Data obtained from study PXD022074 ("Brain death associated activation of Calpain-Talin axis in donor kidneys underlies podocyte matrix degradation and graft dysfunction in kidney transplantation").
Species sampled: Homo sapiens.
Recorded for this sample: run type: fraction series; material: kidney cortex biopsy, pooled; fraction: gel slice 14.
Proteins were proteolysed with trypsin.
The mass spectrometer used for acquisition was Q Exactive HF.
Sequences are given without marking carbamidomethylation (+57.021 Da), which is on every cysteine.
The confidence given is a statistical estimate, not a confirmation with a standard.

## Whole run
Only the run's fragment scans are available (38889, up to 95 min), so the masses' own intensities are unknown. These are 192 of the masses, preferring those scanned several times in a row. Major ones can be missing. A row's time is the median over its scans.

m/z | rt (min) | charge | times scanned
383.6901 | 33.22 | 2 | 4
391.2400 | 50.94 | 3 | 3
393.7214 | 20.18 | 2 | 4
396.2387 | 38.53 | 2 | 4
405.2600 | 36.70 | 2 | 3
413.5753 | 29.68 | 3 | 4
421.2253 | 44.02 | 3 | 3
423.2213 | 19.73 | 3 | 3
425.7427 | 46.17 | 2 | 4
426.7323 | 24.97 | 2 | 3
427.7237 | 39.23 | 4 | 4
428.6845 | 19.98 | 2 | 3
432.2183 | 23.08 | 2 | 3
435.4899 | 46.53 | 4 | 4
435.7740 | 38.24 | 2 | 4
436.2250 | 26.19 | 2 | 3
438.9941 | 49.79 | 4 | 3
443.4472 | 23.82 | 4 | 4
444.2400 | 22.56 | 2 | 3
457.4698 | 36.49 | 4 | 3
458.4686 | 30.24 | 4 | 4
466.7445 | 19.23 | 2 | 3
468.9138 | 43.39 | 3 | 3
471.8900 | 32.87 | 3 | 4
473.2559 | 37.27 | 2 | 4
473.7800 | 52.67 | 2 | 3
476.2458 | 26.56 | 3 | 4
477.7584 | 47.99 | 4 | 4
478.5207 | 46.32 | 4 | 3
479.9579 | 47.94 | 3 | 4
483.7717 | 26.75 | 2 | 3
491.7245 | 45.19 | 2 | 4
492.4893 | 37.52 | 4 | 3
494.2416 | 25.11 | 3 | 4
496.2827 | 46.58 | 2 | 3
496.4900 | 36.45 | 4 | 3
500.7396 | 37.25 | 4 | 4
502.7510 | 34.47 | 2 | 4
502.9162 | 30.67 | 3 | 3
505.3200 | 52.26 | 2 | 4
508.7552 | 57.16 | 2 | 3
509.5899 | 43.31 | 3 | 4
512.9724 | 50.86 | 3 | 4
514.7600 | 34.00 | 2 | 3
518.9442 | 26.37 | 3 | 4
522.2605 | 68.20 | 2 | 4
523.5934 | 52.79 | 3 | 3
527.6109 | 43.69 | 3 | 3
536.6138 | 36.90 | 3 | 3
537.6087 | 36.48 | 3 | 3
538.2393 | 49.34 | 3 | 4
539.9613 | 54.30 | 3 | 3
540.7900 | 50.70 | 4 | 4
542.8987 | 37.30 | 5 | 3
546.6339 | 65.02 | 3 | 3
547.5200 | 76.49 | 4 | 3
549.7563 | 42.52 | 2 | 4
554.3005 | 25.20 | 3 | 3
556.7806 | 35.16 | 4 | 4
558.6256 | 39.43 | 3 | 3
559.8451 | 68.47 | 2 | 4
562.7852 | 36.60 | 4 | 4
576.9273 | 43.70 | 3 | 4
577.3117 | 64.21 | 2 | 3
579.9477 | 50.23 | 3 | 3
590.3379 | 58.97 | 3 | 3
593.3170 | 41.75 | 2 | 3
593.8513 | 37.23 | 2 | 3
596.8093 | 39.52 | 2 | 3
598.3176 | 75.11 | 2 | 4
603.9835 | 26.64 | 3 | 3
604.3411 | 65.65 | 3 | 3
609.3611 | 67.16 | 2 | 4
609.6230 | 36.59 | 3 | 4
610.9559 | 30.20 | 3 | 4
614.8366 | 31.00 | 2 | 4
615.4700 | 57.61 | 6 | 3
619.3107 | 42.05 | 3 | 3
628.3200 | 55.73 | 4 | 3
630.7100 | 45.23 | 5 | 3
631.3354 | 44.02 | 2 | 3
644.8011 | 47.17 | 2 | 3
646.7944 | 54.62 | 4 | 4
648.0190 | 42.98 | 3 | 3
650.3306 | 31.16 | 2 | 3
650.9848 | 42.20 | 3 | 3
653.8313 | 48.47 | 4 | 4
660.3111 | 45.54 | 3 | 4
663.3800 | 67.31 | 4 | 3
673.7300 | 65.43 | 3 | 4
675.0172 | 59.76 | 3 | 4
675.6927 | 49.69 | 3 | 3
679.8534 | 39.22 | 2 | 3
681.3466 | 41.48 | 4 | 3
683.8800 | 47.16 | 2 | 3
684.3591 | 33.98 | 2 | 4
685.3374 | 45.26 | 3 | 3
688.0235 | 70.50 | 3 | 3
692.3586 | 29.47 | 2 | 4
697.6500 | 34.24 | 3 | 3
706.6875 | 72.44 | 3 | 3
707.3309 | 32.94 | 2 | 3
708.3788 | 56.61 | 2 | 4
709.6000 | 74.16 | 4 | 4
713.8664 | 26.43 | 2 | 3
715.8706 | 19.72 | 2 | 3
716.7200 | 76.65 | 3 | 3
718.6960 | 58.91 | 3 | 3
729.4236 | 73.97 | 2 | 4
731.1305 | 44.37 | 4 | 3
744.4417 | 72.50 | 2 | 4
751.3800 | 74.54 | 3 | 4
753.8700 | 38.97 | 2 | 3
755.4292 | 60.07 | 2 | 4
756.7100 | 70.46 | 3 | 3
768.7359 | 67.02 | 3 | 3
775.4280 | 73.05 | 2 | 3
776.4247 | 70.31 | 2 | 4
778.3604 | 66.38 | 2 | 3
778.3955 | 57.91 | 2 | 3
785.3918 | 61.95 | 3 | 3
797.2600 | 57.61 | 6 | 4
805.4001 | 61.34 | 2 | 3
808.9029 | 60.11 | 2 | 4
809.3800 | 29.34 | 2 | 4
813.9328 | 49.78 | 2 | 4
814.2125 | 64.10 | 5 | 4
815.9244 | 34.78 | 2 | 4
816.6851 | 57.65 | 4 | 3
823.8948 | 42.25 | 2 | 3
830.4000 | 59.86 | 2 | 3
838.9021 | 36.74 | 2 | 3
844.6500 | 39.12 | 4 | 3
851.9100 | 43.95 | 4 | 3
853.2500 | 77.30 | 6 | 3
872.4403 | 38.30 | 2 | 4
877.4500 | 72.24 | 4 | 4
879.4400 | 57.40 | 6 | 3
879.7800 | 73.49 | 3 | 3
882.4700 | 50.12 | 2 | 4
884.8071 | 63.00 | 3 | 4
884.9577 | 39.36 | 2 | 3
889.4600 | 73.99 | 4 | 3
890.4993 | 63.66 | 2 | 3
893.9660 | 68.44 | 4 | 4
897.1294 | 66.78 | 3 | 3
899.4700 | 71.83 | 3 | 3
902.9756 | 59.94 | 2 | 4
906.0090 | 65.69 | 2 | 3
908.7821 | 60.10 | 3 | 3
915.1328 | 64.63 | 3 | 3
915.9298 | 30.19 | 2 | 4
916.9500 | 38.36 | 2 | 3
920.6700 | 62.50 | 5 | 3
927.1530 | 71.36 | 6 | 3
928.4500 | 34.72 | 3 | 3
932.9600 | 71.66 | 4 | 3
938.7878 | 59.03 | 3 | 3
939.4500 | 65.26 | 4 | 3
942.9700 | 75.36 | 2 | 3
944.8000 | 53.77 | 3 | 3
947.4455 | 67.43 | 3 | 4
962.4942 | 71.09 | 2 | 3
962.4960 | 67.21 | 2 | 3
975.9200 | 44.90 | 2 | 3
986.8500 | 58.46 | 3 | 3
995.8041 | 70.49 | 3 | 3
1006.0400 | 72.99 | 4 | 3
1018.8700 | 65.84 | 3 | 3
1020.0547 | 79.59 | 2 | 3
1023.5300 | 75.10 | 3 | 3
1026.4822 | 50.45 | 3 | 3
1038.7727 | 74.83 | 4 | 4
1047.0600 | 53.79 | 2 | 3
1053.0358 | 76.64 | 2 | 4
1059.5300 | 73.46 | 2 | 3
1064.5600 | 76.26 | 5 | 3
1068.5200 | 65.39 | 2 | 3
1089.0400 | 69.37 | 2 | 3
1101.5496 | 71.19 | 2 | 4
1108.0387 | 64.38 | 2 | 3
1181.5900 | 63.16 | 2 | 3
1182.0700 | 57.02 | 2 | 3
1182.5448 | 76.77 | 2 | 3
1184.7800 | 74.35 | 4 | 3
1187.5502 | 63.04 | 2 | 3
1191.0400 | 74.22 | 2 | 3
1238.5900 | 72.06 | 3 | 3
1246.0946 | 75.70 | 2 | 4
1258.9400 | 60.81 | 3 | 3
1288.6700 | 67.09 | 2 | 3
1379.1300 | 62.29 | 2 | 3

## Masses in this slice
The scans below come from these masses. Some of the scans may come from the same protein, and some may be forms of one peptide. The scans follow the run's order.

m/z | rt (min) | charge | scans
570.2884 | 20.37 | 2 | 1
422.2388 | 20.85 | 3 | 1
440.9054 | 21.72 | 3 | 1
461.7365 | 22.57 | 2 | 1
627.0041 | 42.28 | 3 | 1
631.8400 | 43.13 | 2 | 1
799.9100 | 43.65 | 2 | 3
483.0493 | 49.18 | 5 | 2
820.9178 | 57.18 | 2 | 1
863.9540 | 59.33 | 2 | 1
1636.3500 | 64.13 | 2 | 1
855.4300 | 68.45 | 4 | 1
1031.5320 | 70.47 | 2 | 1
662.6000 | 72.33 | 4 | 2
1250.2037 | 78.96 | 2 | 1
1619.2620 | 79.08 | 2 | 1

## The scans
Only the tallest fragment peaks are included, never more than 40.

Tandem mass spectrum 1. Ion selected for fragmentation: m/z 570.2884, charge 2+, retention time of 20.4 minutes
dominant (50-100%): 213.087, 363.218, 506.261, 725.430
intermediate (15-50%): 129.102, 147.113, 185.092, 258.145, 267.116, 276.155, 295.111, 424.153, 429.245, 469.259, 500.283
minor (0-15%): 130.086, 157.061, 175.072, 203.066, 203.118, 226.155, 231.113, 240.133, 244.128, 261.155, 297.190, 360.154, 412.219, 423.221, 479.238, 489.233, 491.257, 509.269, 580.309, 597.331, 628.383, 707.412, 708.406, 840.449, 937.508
Suggested sequence: SDPDPKAPANK
ID confidence: 0.99
Alternatives: none close
Marked peaks:
- y1-H2O, 129.102
- y1-NH3, 130.086
- y1, 147.113
- a2, 175.072
- int DP-CO, 185.092
- b2, 203.066
- int DP, 213.087
- int PK, 226.155
- int APA, 240.133
- y2-NH3, 244.128
- y2, 261.155
- int PKA, 297.190
- y7++, 363.218
- y4-NH3, 412.219
- y4, 429.245
- y9++, 469.259
- y5, 500.283
- int PDPKA, 509.269
- y6, 628.383
- y7-NH3, 708.406
- y7, 725.430
- y8, 840.449
- y9, 937.508

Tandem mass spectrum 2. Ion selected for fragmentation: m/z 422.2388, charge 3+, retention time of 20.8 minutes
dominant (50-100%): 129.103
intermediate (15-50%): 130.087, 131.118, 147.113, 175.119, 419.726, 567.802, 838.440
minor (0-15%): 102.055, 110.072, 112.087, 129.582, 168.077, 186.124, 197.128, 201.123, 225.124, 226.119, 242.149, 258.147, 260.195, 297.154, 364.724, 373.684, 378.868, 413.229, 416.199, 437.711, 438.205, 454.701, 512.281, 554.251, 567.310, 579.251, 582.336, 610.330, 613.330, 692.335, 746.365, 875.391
Suggested sequence: LQGKPQSHELK
ID confidence: 0.99
Alternatives: none close
Marked peaks:
- imm(E), 102.055
- imm(H), 110.072
- y1-H2O, 129.103
- y1-NH3, 130.087
- y1, 147.113
- int GK, 186.124
- b2-NH3, 225.124
- int PQ, 226.119
- b2, 242.149
- y2, 260.195
- y7++, 419.726
- y9++, 512.281
- y10-H2O++, 567.310
- y10-NH3++, 567.802
- int PQSHE, 579.251
- y5, 613.330
- int PQSHEL, 692.335
- y7, 838.440

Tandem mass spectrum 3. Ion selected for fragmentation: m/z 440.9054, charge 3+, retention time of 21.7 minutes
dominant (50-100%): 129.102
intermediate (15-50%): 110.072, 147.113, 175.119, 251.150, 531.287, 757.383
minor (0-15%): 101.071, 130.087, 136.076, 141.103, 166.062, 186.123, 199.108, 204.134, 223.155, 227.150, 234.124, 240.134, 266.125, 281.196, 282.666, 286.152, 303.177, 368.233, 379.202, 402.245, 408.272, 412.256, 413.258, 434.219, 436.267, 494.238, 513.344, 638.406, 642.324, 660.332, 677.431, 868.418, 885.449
Suggested sequence: GKLHQPEEVQR
ID confidence: 0.99
Alternatives: none close
Marked peaks:
- imm(Q), 101.071
- imm(H), 110.072
- b3-H2O++, 141.103
- y1, 175.119
- b2, 186.123
- int LH-CO, 223.155
- int LH, 251.150
- int HQ, 266.125
- b3-H2O, 281.196
- b5++, 282.666
- y2-NH3, 286.152
- y2, 303.177
- y6++, 379.202
- y3, 402.245
- a4, 408.272
- y7-H2O++, 434.219
- b4, 436.267
- y4, 531.287
- y5-H2O, 642.324
- y5, 660.332
- y6, 757.383
- y7-NH3, 868.418
- y7, 885.449

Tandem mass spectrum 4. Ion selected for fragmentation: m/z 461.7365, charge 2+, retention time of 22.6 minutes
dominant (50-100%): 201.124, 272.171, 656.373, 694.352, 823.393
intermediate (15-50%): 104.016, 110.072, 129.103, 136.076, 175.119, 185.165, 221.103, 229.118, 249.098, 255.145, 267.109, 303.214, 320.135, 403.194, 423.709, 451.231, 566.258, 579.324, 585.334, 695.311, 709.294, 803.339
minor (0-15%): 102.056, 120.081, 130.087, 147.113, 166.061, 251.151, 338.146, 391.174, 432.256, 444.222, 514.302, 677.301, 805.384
Suggested sequence: VEDFERK
ID confidence: 0.99
Alternatives: none close
Marked peaks:
- imm(E), 102.056
- imm(F), 120.081
- y1-H2O, 129.103
- y1-NH3, 130.087
- y1, 147.113
- a2, 201.124
- b2, 229.118
- y2, 303.214
- y6-H2O++, 403.194
- y3, 432.256
- y4, 579.324
- y5, 694.352
- y6-H2O, 805.384
- y6, 823.393

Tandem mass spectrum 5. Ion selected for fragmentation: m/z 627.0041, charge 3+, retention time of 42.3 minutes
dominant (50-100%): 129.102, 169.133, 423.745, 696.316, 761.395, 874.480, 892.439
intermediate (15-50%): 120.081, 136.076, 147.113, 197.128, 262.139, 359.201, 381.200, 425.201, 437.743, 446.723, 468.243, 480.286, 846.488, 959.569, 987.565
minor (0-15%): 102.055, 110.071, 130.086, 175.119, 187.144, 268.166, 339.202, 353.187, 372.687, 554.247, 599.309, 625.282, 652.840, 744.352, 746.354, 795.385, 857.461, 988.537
Suggested sequence: KFAREEIIPVAAEYDK
ID confidence: 0.99
Alternatives: none close
Marked peaks:
- imm(E), 102.055
- imm(F), 120.081
- y1-H2O, 129.102
- y1-NH3, 130.086
- imm(Y), 136.076
- y1, 147.113
- int PV-CO, 169.133
- int PV, 197.128
- y2, 262.139
- int PVA, 268.166
- int PVAA, 339.202
- b6-NH3++, 372.687
- b6++, 381.200
- y3, 425.201
- b7++, 437.743
- y8++, 446.723
- int PVAAE, 468.243
- y4, 554.247
- y5, 625.282
- y6, 696.316
- b6, 761.395
- y7, 795.385
- a7, 846.488
- b7-NH3, 857.461
- b7, 874.480
- y8, 892.439
- a8, 959.569
- b8, 987.565

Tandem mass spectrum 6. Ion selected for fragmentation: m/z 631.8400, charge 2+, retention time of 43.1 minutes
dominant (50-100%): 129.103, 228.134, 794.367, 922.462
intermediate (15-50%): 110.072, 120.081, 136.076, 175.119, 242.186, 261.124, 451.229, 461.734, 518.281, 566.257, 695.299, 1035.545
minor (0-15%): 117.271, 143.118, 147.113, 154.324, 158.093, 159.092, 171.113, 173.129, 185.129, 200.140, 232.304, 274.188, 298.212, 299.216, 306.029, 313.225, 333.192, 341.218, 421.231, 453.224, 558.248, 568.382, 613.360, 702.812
Suggested sequence: GGILKVEDFER
ID confidence: 0.99
Alternatives: none close
Marked peaks:
- imm(F), 120.081
- int GI-CO, 143.118
- y1-NH3, 158.093
- int GI, 171.113
- y1, 175.119
- a3, 200.140
- b3, 228.134
- int LK, 242.186
- a4, 313.225
- b4, 341.218
- y3, 451.229
- y7-NH3++, 453.224
- y7++, 461.734
- y8++, 518.281
- y4, 566.257
- b6, 568.382
- y5, 695.299
- y6, 794.367
- y7, 922.462
- y8, 1035.545

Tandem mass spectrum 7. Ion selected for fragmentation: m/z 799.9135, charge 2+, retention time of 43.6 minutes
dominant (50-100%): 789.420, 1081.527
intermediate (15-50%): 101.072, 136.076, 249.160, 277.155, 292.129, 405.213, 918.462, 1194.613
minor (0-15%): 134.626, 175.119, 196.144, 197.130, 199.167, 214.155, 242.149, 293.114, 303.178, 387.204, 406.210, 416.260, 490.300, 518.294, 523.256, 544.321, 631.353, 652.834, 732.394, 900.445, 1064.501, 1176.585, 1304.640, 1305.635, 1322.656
Suggested sequence: IYQIYEGTSQIQR
ID confidence: 0.99
Alternatives: none close
Marked peaks:
- imm(Q), 101.072
- imm(Y), 136.076
- y1, 175.119
- int QI-CO, 214.155
- int QI, 242.149
- a2, 249.160
- b2, 277.155
- int YQ, 292.129
- int YE, 293.114
- y2, 303.178
- b3-H2O, 387.204
- b3, 405.213
- y3, 416.260
- a4, 490.300
- b4, 518.294
- y4, 544.321
- y5, 631.353
- y11-H2O++, 652.834
- y6, 732.394
- y7, 789.420
- y8-H2O, 900.445
- y8, 918.462
- y9-NH3, 1064.501
- y9, 1081.527
- y10, 1194.613
- y11-NH3, 1305.635
- y11, 1322.656

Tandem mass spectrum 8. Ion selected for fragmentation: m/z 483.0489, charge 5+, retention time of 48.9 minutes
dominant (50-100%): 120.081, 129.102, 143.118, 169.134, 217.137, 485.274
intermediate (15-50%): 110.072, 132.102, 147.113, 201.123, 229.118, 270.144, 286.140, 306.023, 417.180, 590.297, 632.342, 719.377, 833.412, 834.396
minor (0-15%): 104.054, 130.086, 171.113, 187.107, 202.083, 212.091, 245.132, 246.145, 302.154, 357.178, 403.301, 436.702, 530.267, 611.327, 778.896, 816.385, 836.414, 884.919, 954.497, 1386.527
Suggested sequence: IMGLDLPDGGHLTHGFMTDKKK
ID confidence: 0.90
Alternatives: none close
Marked peaks:
- imm(M), 104.054
- imm(H), 110.072
- imm(F), 120.081
- y1-H2O, 129.102
- y1-NH3, 130.086
- y1, 147.113
- a2, 217.137
- b2, 245.132
- int GLD, 286.140
- b3, 302.154
- y3, 403.301
- int MGLD, 417.180
- b5, 530.267
- y16+++, 590.297
- y14++, 778.896
- y15++, 836.414
- y8, 954.497

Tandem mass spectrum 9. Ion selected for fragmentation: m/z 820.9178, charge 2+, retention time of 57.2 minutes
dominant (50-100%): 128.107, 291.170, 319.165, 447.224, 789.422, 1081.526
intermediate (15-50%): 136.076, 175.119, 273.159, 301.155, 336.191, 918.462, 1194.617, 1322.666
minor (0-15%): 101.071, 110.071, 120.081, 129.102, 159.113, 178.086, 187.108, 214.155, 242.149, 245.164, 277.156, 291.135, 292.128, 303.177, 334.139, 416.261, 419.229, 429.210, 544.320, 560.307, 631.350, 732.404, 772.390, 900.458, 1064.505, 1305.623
Relative to scan 7, the neutral mass is about 42.01 Da heavier. The peaks in common include that scan's y4, y5, y6, y7, y8, y9, y10 and y11. Moved by the same mass: scan 7's b2 to 319.165, b3 to 447.224, b4 to 560.307.
Suggested sequence: [Acetyl]-IYQIYEGTSQIQR
ID confidence: 0.80
Alternatives: anything else (0.20)
Marked peaks:
- imm(Q), 101.071
- a1, 128.107
- imm(Y), 136.076
- y1, 175.119
- int QI-CO, 214.155
- int QI, 242.149
- int IY, 277.156
- a2, 291.170
- int YQ, 292.128
- b2-H2O, 301.155
- y2, 303.177
- b2, 319.165
- y3, 416.261
- a3, 419.229
- b3-H2O, 429.210
- b3, 447.224
- y4, 544.320
- b4, 560.307
- y5, 631.350
- y6, 732.404
- y7-NH3, 772.390
- y7, 789.422
- y8-H2O, 900.458
- y8, 918.462
- y9-NH3, 1064.505
- y9, 1081.526
- y10, 1194.617
- y11, 1322.666

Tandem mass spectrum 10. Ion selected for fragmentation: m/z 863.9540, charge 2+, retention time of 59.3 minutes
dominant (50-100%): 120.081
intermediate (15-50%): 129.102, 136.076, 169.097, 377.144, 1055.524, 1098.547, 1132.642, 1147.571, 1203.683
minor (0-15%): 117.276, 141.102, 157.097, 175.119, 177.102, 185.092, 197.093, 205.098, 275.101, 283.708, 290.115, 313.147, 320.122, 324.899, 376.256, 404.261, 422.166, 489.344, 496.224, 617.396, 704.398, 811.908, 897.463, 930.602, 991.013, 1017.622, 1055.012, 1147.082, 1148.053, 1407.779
Suggested sequence: DGFGFADSTVLQLTKK
ID confidence: 0.99
Alternatives: none close
Marked peaks:
- imm(F), 120.081
- y1-H2O, 129.102
- int GF-CO, 177.102
- int GF, 205.098
- b3, 320.122
- y3, 376.256
- b4, 377.144
- y4, 489.344
- y5, 617.396
- y13++, 704.398
- y8, 930.602
- y9, 1017.622
- y10, 1132.642
- y11, 1203.683
- y13, 1407.779

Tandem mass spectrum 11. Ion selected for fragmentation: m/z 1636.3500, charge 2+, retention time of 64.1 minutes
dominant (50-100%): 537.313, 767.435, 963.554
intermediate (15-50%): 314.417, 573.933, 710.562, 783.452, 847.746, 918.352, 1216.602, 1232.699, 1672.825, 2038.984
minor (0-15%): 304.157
Suggested sequence: KPAAGLSAAPVPTAPAAGAPLMDFGNDFVPPAPR
ID confidence: 0.60
Alternatives: anything else (0.40)
Marked peaks:
- y5, 537.313
- b9, 767.435
- y7, 783.452
- b11, 963.554
- y11, 1216.602
- b14, 1232.699
- y15, 1672.825

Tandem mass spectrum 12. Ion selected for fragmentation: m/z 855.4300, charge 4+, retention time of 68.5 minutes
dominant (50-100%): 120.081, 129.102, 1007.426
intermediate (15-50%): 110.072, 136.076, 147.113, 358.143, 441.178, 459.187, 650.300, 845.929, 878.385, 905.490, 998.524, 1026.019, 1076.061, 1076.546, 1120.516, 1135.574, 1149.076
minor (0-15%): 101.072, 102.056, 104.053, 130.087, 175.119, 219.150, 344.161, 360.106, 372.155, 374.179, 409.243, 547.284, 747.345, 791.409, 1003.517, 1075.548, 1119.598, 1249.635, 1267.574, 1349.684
Suggested sequence: KFMQDPM[Oxidation]EVFVDDETKLTLHGLQQYYVK
ID confidence: 0.90
Alternatives: none close
Marked peaks:
- imm(Q), 101.072
- imm(E), 102.056
- imm(M), 104.053
- imm(H), 110.072
- imm(F), 120.081
- y1-H2O, 129.102
- y1-NH3, 130.087
- imm(Y), 136.076
- y1, 147.113
- b6++, 374.179
- y3, 409.243
- b5, 650.300
- b6, 747.345
- y8, 998.524
- y17++, 1026.019
- y18++, 1075.548
- y9, 1135.574
- y19++, 1149.076

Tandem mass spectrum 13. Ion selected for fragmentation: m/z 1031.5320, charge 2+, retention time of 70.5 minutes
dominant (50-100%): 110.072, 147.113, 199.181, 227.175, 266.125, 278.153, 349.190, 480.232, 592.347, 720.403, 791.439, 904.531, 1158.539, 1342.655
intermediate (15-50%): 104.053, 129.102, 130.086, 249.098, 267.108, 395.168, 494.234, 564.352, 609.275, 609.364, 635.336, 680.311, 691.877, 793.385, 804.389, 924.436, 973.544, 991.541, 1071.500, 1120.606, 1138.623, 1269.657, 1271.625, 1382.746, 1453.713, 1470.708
Suggested sequence: LLVEHQAISFMLAEMAMK
ID confidence: 0.99
Alternatives: none close
Marked peaks:
- imm(M), 104.053
- imm(H), 110.072
- y1-H2O, 129.102
- y1-NH3, 130.086
- y1, 147.113
- a2, 199.181
- b2, 227.175
- int EH-H2O, 249.098
- int HQ, 266.125
- int EH, 267.108
- y2, 278.153
- y3, 349.190
- int EHQ, 395.168
- y4, 480.232
- int VEHQ, 494.234
- a5, 564.352
- b5, 592.347
- y5, 609.275
- b11++, 635.336
- y6, 680.311
- b12++, 691.877
- b6, 720.403
- b7, 791.439
- y7, 793.385
- y14++, 804.389
- b8, 904.531
- y8, 924.436
- b9-H2O, 973.544
- y9, 1071.500
- b10-H2O, 1120.606
- b10, 1138.623
- y10, 1158.539
- b11, 1269.657
- y11, 1271.625
- y12, 1342.655
- b12, 1382.746
- y13, 1470.708

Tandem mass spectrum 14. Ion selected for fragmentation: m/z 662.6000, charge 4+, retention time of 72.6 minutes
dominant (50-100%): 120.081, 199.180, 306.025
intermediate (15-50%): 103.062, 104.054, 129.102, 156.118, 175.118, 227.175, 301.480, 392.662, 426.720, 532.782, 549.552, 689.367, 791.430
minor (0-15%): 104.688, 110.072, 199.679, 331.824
Suggested sequence: LLVEHQAISFMLAEMAM[Oxidation]KVELAR with an M+1 precursor
ID confidence: 0.35
Alternatives: LLVEHQAISFMLAEM[Oxidation]AMKVELAR with an M+1 precursor (0.20); anything else (0.45)
Positional isomers that this scan does not fully resolve.
Marked peaks, taking the likeliest candidate:
- imm(M), 104.054
- imm(H), 110.072
- imm(F), 120.081
- y1, 175.118
- a2, 199.180
- b2, 227.175
- y9++, 532.782
- y12++, 689.367
- b7, 791.430

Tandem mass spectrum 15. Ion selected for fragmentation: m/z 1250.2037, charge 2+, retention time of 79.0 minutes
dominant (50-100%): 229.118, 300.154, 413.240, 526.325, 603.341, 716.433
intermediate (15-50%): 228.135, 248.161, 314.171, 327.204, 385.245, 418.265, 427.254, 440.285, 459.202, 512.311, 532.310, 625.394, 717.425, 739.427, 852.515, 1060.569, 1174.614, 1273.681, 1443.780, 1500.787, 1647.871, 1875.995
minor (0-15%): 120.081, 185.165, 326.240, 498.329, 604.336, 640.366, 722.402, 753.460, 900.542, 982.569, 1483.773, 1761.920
Suggested sequence: VEAILVNIFGGIVNCAIIANGITK
ID confidence: 0.99
Alternatives: none close
Marked peaks:
- imm(F), 120.081
- int NI, 228.135
- b2, 229.118
- y2, 248.161
- b3, 300.154
- int EAI, 314.171
- int LVN, 327.204
- a4, 385.245
- b4, 413.240
- y4, 418.265
- int EAIL, 427.254
- int ILVN, 440.285
- int NCAI, 459.202
- a5, 498.329
- b5, 526.325
- y5, 532.310
- y6, 603.341
- b6, 625.394
- y7, 716.433
- y14++, 722.402
- b7, 739.427
- b8, 852.515
- y9, 900.542
- b9-NH3, 982.569
- y10, 1060.569
- y11, 1174.614
- y12, 1273.681
- y14, 1443.780
- y15-NH3, 1483.773
- y16, 1647.871

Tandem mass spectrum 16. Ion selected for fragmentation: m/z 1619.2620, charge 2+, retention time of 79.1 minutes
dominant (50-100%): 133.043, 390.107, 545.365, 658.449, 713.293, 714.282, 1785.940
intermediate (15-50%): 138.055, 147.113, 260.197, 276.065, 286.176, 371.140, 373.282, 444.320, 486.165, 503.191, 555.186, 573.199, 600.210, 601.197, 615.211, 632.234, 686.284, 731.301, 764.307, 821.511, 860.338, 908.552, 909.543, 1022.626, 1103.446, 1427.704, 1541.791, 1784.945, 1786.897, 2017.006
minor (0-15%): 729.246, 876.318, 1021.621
Suggested sequence: EVCDNLENFTSGSPFLCMDLSYITALLK
ID confidence: 0.90
Alternatives: none close
Marked peaks:
- imm(C(cam)), 133.043
- y1, 147.113
- y2, 260.197
- int CD, 276.065
- int ITA, 286.176
- b3-H2O, 371.140
- y3, 373.282
- int CDN, 390.107
- y4, 444.320
- b4-H2O, 486.165
- int CDNL, 503.191
- y5, 545.365
- b5-H2O, 600.210
- b5-NH3, 601.197
- y6, 658.449
- b6-H2O, 713.293
- b6-NH3, 714.282
- b6, 731.301
- int PFLCMD, 764.307
- y7, 821.511
- b7, 860.338
- y8, 908.552
- y9, 1021.621
- b9-H2O, 1103.446
- y12, 1427.704
- y15, 1784.945
- y15 M+1, 1785.940

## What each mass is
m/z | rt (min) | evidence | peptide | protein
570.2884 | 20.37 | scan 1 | SDPDPKAPANK | ACADM
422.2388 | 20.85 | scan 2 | LQGKPQSHELK | NUDCD3
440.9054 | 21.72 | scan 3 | GKLHQPEEVQR | ENTPD5
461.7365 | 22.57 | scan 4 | VEDFERK | ENTPD5
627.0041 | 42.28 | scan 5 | KFAREEIIPVAAEYDK | ACADM
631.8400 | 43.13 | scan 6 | GGILKVEDFER | ENTPD5
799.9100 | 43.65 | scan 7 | IYQIYEGTSQIQR | ACADM
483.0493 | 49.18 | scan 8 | IMGLDLPDGGHLTHGFMTDKKK | SHMT1
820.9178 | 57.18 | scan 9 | [Acetyl]-IYQIYEGTSQIQR (uncertain) | ACADM, if the peptide is right
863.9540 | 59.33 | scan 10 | DGFGFADSTVLQLTKK | ENTPD5
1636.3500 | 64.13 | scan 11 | KPAAGLSAAPVPTAPAAGAPLMDFGNDFVPPAPR (uncertain) | RTN4, if the peptide is right
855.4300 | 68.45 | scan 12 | KFMQDPM[Oxidation]EVFVDDETKLTLHGLQQYYVK | DDX39A
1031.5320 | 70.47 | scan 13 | LLVEHQAISFMLAEMAMK | ACADM
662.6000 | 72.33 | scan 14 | LLVEHQAISFMLAEMAM[Oxidation]KVELAR with an M+1 precursor (only a guess) | ACADM, if the peptide is right
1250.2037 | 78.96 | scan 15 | VEAILVNIFGGIVNCAIIANGITK | SUCLG2
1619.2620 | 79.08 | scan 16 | EVCDNLENFTSGSPFLCMDLSYITALLK | ENTPD5

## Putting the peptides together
- Scans 1, 5, 7 and 13: 4 peptides of Medium-chain specific acyl-CoA dehydrogenase, mitochondrial (ACADM, P11310). These scans cover residues 54-69, 207-217, 312-329 and 396-408 of its 421 residues. Scans 9 and 14 may belong here too.
- Scans 3, 4, 6, 10 and 16: 5 peptides of Nucleoside diphosphate phosphatase ENTPD5 (ENTPD5, O75356). These scans cover residues 313-323, 347-358 and 361-404 of its 428 residues.